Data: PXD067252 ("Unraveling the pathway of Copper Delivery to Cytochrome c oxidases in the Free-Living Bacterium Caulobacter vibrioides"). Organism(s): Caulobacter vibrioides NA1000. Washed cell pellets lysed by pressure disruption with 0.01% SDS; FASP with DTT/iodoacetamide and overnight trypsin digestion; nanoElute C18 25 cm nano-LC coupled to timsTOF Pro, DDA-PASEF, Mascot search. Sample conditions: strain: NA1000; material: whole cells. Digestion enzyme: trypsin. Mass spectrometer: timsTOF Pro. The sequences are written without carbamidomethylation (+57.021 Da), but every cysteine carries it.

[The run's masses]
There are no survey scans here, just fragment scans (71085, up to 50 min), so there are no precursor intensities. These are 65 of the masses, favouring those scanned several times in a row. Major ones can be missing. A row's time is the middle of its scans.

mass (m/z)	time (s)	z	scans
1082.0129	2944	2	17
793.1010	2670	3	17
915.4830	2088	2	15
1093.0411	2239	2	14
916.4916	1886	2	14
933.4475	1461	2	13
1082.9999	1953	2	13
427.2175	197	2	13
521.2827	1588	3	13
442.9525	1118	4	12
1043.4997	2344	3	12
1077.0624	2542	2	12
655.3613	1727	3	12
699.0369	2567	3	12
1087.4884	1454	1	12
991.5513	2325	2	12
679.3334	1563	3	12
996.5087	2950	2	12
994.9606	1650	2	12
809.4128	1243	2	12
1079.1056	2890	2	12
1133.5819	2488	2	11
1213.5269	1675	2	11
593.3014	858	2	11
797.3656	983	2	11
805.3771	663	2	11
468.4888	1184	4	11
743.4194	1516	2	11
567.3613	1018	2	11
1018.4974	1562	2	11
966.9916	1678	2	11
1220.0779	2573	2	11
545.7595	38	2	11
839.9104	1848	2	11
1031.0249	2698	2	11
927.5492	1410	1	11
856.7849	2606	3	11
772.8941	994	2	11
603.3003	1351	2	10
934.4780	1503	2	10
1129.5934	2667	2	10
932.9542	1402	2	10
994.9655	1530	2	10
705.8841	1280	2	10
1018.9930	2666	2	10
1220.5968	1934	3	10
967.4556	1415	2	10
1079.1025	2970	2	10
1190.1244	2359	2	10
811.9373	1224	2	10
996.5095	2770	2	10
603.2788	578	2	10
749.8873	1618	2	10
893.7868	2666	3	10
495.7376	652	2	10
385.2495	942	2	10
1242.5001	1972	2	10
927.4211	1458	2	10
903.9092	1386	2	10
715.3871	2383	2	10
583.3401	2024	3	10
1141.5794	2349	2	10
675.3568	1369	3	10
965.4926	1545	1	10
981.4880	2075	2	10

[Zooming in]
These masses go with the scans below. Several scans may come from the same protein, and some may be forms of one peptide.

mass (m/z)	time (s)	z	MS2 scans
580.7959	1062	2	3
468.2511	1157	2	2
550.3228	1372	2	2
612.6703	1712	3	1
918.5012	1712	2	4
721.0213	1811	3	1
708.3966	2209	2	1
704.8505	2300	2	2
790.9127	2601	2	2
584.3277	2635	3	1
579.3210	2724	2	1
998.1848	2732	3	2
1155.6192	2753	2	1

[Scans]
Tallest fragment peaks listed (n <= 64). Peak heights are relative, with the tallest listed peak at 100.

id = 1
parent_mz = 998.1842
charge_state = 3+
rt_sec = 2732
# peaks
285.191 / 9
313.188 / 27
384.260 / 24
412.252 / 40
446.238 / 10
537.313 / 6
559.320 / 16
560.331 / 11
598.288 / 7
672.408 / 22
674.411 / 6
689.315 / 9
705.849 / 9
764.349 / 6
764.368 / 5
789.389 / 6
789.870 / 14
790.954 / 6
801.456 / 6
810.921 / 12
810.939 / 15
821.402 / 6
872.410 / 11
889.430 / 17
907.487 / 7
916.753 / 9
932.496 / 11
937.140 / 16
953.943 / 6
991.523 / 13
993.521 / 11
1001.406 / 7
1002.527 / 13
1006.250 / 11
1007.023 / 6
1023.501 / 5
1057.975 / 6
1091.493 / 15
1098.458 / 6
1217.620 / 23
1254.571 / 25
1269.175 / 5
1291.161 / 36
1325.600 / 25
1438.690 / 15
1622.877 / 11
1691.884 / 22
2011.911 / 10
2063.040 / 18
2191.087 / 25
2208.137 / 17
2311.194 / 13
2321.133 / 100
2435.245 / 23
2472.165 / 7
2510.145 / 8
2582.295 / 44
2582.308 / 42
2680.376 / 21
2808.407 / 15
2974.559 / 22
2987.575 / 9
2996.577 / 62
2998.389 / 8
Proposed peptide: ALGAVFIEELEEAPDDRPVVFSAHGVPK (90%)
Source protein: 4-hydroxy-3-methylbut-2-enyl diphosphate reductase (ispH, Q9A345)
Annotation: 285.191 is a4; 313.188 is b4; 384.260 is a5; 412.252 is b5; 537.313 is y5; 559.320 is b6; 672.408 is b7; 801.456 is b8; 810.921 is y15++; 1023.501 is y19-NH3++; 1217.620 is y22++; 1291.161 is y23++; 1691.884 is y16; 2063.040 is y19; 2321.133 is y21; 2680.376 is y24; 2808.407 is y26

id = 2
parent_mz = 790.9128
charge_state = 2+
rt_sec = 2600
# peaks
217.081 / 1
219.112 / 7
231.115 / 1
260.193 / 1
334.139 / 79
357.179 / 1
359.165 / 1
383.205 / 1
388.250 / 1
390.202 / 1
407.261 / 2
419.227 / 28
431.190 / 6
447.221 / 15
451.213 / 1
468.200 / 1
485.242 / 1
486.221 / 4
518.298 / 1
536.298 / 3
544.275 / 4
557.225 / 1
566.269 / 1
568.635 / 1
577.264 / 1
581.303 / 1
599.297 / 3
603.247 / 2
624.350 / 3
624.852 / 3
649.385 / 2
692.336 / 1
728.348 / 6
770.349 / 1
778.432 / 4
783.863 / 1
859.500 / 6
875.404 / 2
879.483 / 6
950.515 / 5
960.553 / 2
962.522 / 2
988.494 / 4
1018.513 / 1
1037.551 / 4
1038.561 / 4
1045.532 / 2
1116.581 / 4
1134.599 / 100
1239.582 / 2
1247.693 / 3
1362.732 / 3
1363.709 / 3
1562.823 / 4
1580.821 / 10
Proposed peptide: FADLPSATEIEFLK (99%)
Source protein: TraB superfamily protein (CCNA_02312, A0A0H3CA42)
Annotation: 219.112 is b2; 260.193 is y2; 334.139 is b3; 390.202 is int(IEF); 407.261 is y3; 419.227 is a4; 447.221 is b4; 486.221 is int(PSATE); 518.298 is y4-H2O; 536.298 is y4; 544.275 is b5; 599.297 is int(PSATEI); 624.350 is y11++; 624.852 is y11++ iso1; 649.385 is y5; 778.432 is y6; 879.483 is y7; 950.515 is y8; 1037.551 is y9; 1038.561 is y9 iso1; 1045.532 is b10; 1116.581 is y10-H2O; 1134.599 is y10; 1247.693 is y11; 1362.732 is y12; 1580.821 is prec

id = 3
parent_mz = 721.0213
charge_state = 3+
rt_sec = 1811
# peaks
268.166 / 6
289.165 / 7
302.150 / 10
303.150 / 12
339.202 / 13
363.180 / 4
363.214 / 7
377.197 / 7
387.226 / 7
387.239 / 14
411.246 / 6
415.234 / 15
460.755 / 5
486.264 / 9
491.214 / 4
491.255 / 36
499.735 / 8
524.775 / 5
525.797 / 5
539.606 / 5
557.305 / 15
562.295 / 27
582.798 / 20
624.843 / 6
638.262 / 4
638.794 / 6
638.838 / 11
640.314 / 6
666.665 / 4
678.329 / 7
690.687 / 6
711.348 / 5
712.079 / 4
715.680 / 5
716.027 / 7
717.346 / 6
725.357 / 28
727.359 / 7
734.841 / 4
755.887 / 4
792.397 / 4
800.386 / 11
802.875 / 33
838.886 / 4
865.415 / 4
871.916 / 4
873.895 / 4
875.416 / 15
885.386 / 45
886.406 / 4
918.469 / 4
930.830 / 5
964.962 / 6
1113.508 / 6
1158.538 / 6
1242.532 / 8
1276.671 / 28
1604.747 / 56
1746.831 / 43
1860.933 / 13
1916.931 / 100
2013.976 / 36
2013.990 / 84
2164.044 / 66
Proposed peptide: FPGIAAPHKEDICYATTNR (99%)
Source protein: 4-hydroxy-3-methylbut-2-enyl diphosphate reductase (ispH, Q9A345)
Annotation: 268.166 is int(PGI); 289.165 is y2; 302.150 is b3; 339.202 is int(PGIA); 363.180 is y6++; 363.214 is int(PHK); 387.239 is a4; 415.234 is b4; 486.264 is b5; 491.255 is y4; 499.735 is y8++; 524.775 is b10++; 557.305 is b6; 562.295 is y5; 638.838 is b12++; 725.357 is y6; 800.386 is b14++; 802.875 is y13++; 865.415 is y15-NH3++; 885.386 is y7; 1113.508 is y9; 1242.532 is y10; 1276.671 is b12; 1604.747 is y13; 1746.831 is y15; 1916.931 is y17; 2013.976 is y18

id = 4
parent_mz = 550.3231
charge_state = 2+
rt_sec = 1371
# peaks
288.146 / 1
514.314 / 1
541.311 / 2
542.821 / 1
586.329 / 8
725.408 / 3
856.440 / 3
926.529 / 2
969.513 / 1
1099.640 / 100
Proposed peptide: LLMRPSVQR (60%)
Source protein: Melibiose carrier protein (CCNA_01822, A0A0H3C8W4), if the peptide is right
Annotation: 514.314 is b4; 541.311 is prec-H2O++; 586.329 is y5; 725.408 is y6-NH3; 856.440 is y7-NH3; 969.513 is y8-NH3; 1099.640 is prec

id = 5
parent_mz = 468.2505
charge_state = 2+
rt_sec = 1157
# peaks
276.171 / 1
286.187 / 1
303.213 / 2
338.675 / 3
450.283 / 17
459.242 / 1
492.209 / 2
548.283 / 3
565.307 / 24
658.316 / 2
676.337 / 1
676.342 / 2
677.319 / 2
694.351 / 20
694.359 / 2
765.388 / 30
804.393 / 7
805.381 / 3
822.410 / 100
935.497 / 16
Proposed peptide: IGAEDFKR (99%)
Source protein: TraB superfamily protein (CCNA_02312, A0A0H3CA42)
Annotation: 276.171 is int(FK); 286.187 is y2-NH3; 303.213 is y2; 338.675 is y5-H2O++; 450.283 is y3; 459.242 is prec-H2O++; 548.283 is y4-NH3; 565.307 is y4; 676.342 is y5-H2O; 677.319 is y5-NH3; 694.351 is y5; 765.388 is y6; 804.393 is y7-H2O; 805.381 is y7-NH3; 822.410 is y7; 935.497 is prec

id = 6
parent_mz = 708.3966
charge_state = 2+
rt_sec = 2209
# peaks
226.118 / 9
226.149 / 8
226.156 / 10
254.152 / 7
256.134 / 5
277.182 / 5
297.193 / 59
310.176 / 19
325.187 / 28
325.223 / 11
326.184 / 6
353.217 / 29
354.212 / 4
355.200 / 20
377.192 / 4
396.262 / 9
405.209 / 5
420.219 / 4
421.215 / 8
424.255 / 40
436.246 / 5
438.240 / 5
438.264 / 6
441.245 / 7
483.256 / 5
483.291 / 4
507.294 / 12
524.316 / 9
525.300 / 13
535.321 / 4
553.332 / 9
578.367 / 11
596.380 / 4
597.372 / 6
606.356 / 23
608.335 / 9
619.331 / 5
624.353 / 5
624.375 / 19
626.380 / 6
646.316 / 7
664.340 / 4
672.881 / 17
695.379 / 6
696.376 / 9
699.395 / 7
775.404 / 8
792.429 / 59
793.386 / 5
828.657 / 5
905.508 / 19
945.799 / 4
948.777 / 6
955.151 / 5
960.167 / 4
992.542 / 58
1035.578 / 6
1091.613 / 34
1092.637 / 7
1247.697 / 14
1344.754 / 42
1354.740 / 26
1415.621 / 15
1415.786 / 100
Proposed peptide: APGVVSLPSGLQYK (99%)
Source protein: Peptidyl-prolyl cis-trans isomerase (CCNA_02889, A0A0H3CBQ0)
Annotation: 226.118 is b3; 254.152 is int(PGV); 297.193 is a4; 310.176 is y2; 325.187 is b4; 353.217 is int(PGVV); 355.200 is int(LPSG); 396.262 is a5; 424.255 is b5; 438.240 is y3; 483.256 is int(PSGLQ); 553.332 is int(PGVVSL); 596.380 is a7; 606.356 is b7-H2O; 608.335 is y5; 624.353 is y12++; 624.375 is b7; 646.316 is int(PSGLQY); 672.881 is y13++; 695.379 is y6; 699.395 is prec-H2O++; 775.404 is y7-NH3; 792.429 is y7; 905.508 is y8; 992.542 is y9; 1091.613 is y10; 1247.697 is y12; 1344.754 is y13; 1415.786 is prec

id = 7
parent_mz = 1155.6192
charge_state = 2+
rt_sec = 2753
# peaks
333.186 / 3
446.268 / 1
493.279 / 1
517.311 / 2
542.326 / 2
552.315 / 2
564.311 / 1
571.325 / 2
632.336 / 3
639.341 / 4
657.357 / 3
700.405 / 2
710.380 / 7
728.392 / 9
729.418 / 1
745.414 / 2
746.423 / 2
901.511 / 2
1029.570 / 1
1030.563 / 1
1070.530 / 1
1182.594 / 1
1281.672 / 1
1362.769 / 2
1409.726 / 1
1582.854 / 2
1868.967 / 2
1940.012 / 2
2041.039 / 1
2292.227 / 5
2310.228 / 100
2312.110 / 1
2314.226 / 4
Proposed peptide: VGLTAGASAPEDLVQGVIDAISAR (99%)
Source protein: 4-hydroxy-3-methylbut-2-enyl diphosphate reductase (ispH, Q9A345)
Annotation: 333.186 is y3; 446.268 is y4; 517.311 is y5; 552.315 is b7-H2O; 632.336 is y6; 639.341 is b8-H2O; 657.357 is b8; 710.380 is b9-H2O; 728.392 is b9; 745.414 is y7; 901.511 is y9; 1029.570 is y10; 1182.594 is b13; 1281.672 is b14; 1409.726 is b15; 1582.854 is y15; 1868.967 is y19; 1940.012 is y20; 2041.039 is y21; 2310.228 is prec

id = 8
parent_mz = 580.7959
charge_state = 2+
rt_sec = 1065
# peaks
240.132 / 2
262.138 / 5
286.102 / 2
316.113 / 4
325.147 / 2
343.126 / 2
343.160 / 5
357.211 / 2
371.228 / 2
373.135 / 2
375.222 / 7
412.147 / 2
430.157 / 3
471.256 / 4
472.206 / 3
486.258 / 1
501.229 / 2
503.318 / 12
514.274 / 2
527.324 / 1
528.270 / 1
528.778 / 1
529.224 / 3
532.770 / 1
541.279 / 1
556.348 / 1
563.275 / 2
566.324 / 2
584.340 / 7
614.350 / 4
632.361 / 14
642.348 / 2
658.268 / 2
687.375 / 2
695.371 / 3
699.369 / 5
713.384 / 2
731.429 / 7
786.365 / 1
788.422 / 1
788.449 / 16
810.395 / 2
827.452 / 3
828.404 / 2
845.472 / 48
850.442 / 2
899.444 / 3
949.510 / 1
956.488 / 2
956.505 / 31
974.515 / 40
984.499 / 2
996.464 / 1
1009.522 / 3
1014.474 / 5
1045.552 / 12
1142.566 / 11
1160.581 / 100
Proposed peptide: DAEGGVEKLDK (99%)
Source protein: TraB superfamily protein (CCNA_02312, A0A0H3CA42)
Annotation: 262.138 is y2; 316.113 is b3; 343.160 is int(EGGV); 357.211 is y3-H2O; 371.228 is int(EKL); 373.135 is b4; 375.222 is y3; 412.147 is b5-H2O; 430.157 is b5; 486.258 is int(EKLD); 501.229 is a6; 503.318 is y4; 514.274 is y10-H2O++; 529.224 is b6; 614.350 is y5-H2O; 632.361 is y5; 658.268 is b7; 731.429 is y6; 786.365 is b8; 788.449 is y7; 845.472 is y8; 899.444 is b9; 956.505 is y9-H2O; 974.515 is y9; 996.464 is b10-H2O; 1014.474 is b10; 1045.552 is y10; 1160.581 is prec

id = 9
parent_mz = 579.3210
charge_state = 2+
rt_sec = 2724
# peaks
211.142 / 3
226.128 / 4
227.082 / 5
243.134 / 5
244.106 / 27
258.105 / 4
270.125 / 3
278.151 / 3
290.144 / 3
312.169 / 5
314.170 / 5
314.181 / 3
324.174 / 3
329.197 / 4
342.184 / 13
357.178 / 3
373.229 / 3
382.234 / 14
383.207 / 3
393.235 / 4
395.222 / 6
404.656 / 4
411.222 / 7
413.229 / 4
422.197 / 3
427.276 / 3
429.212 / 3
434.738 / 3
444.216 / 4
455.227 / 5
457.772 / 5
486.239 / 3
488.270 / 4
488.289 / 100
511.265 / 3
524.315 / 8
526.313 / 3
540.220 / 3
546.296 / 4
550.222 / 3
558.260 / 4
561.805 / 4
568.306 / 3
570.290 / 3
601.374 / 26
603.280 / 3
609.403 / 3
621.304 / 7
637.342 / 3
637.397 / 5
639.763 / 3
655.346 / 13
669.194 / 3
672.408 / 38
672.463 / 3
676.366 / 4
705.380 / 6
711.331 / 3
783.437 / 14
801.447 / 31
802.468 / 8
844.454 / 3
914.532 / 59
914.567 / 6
Proposed peptide: GWLEALPLMK (99%)
Source protein: Peptidyl-prolyl cis-trans isomerase (CCNA_02889, A0A0H3CBQ0)
Annotation: 211.142 is int(LP); 243.134 is int(LE); 244.106 is b2; 278.151 is y2; 314.170 is int(LEA); 329.197 is a3; 342.184 is int(PLM); 411.222 is int(EALP); 429.212 is int(WLE); 457.772 is y8++; 486.239 is b4; 488.289 is y4; 601.374 is y5; 672.408 is y6; 783.437 is y7-H2O; 801.447 is y7; 914.532 is y8

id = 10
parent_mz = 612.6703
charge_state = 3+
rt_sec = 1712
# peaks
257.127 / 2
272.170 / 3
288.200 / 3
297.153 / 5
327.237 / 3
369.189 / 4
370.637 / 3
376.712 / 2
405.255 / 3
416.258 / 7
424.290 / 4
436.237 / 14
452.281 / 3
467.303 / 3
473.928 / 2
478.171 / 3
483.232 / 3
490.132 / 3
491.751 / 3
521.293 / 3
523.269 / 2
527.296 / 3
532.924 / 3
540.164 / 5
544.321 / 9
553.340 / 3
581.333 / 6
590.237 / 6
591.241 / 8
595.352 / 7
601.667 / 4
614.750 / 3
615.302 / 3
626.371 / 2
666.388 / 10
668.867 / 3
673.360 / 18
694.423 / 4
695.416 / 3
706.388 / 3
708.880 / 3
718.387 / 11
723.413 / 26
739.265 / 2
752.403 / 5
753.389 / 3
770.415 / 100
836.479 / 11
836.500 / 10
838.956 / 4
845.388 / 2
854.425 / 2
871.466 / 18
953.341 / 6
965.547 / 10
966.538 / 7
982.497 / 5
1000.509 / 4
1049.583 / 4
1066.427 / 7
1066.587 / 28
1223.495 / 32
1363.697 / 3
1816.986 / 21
Proposed peptide: AANKPIAGLETPEQQIR (99%)
Source protein: TraB superfamily protein (CCNA_02312, A0A0H3CA42)
Annotation: 257.127 is b3; 288.200 is y2; 376.712 is y6-H2O++; 416.258 is y3; 436.237 is y7++; 491.751 is y8-H2O++; 527.296 is y4-NH3; 544.321 is y4; 595.352 is b6; 666.388 is b7; 668.867 is y12-H2O++; 673.360 is y5; 695.416 is a8; 706.388 is b8-NH3; 723.413 is b8; 752.403 is y6-H2O; 753.389 is y6-NH3; 770.415 is y6; 836.500 is b9; 838.956 is y15-NH3++; 854.425 is y7-NH3; 871.466 is y7; 965.547 is b10; 982.497 is y8-H2O; 1000.509 is y8; 1049.583 is b11-NH3; 1066.587 is b11

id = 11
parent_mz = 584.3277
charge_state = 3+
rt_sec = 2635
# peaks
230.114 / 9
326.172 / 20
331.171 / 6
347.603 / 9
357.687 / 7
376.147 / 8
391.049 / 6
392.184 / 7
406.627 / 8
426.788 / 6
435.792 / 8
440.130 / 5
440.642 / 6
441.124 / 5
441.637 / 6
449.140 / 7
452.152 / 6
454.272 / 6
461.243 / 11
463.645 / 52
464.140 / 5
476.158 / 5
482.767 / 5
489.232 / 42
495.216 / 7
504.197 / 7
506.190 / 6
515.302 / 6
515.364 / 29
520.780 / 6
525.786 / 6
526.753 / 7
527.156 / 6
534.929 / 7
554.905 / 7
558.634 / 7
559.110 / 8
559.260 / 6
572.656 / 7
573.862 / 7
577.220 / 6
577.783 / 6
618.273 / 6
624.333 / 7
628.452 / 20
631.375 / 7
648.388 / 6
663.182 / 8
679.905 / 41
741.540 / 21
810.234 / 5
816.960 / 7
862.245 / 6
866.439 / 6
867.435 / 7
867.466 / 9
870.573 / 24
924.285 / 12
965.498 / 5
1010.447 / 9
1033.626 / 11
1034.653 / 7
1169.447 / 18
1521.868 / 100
Proposed peptide: TQYPDLYELLLVKR (99%)
Source protein: TraB superfamily protein (CCNA_02312, A0A0H3CA42)
Annotation: 230.114 is b2; 326.172 is int(PDL); 376.147 is b3-NH3; 392.184 is int(DLY); 426.788 is y7-H2O++; 435.792 is y7++; 489.232 is int(YPDL); 515.364 is y4; 573.862 is y9++; 618.273 is int(PDLYE); 628.452 is y5; 631.375 is y10++; 679.905 is y11++; 741.540 is y6; 816.960 is y13-NH3++; 870.573 is y7; 1010.447 is b8; 1033.626 is y8; 1521.868 is y12

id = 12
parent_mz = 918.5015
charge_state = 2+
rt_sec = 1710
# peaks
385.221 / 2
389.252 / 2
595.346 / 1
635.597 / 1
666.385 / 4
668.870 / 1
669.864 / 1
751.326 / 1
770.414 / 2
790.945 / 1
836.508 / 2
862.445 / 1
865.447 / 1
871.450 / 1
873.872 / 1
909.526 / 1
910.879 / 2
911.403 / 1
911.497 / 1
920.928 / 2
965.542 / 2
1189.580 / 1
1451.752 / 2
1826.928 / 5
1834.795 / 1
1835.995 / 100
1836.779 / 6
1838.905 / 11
The same neutral mass as scan 10, at another charge and at about the same time. The peaks in common include scan 10's b6, b7, b9, b10, y6 and y7.
Proposed peptide: AANKPIAGLETPEQQIR (90%)
Source protein: TraB superfamily protein (CCNA_02312, A0A0H3CA42)
Annotation: 385.221 is b4; 595.346 is b6; 666.385 is b7; 668.870 is y12-H2O++; 770.414 is y6; 836.508 is b9; 871.450 is y7; 965.542 is b10; 1835.995 is prec

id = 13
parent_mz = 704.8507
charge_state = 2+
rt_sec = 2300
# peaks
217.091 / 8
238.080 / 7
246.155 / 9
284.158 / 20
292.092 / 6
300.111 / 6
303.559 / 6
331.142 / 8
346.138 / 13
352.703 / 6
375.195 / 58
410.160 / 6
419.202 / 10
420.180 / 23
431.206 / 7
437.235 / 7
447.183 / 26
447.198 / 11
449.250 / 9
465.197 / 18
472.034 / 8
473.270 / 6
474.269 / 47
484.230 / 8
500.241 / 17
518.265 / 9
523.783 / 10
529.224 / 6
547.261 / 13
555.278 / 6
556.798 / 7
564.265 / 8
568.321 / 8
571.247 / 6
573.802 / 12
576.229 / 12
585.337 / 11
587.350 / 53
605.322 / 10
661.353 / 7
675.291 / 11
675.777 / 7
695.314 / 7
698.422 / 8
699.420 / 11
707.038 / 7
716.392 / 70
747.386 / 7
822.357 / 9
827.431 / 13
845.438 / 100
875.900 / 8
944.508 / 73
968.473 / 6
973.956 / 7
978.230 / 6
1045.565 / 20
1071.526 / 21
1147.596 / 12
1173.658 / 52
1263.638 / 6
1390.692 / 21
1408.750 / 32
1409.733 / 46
Proposed peptide: FDTTVEELVEAR (99%)
Source protein: 4-hydroxy-3-methylbut-2-enyl diphosphate reductase (ispH, Q9A345)
Annotation: 246.155 is y2; 346.138 is b3-H2O; 375.195 is y3; 447.183 is b4-H2O; 465.197 is b4; 474.269 is y4; 564.265 is b5; 573.802 is y10++; 587.350 is y5; 675.291 is b6-H2O; 716.392 is y6; 822.357 is b7; 827.431 is y7-H2O; 845.438 is y7; 944.508 is y8; 1045.565 is y9

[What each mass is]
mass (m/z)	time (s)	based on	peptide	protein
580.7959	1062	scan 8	DAEGGVEKLDK	TraB superfamily protein (A0A0H3CA42)
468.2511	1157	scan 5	IGAEDFKR	TraB superfamily protein (A0A0H3CA42)
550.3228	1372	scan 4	LLMRPSVQR (uncertain)	Melibiose carrier protein (A0A0H3C8W4), if the peptide is right
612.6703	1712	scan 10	AANKPIAGLETPEQQIR	TraB superfamily protein (A0A0H3CA42)
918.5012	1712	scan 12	AANKPIAGLETPEQQIR	TraB superfamily protein (A0A0H3CA42)
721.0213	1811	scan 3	FPGIAAPHKEDICYATTNR	ispH
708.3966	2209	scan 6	APGVVSLPSGLQYK	Peptidyl-prolyl cis-trans isomerase (A0A0H3CBQ0)
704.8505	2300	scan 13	FDTTVEELVEAR	ispH
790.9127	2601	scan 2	FADLPSATEIEFLK	TraB superfamily protein (A0A0H3CA42)
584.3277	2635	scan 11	TQYPDLYELLLVKR	TraB superfamily protein (A0A0H3CA42)
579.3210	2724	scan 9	GWLEALPLMK	Peptidyl-prolyl cis-trans isomerase (A0A0H3CBQ0)
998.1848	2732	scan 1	ALGAVFIEELEEAPDDRPVVFSAHGVPK	ispH
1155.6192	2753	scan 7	VGLTAGASAPEDLVQGVIDAISAR	ispH

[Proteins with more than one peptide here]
- Scans 1, 3, 7 and 13: 4 peptides of 4-hydroxy-3-methylbut-2-enyl diphosphate reductase (ispH, Q9A345). These scans cover residues 61-88, 193-211 and 271-306 of its 319 residues.
- Scans 2, 5, 8, 10, 11 and 12: 5 peptides of TraB superfamily protein (CCNA_02312, A0A0H3CA42). These scans cover residues 106-113, 166-182, 184-197, 202-212 and 235-248 of its 296 residues.
- Scans 6 and 9: 2 peptides of Peptidyl-prolyl cis-trans isomerase (CCNA_02889, A0A0H3CBQ0). These scans cover residues 52-65 and 117-126 of its 168 residues.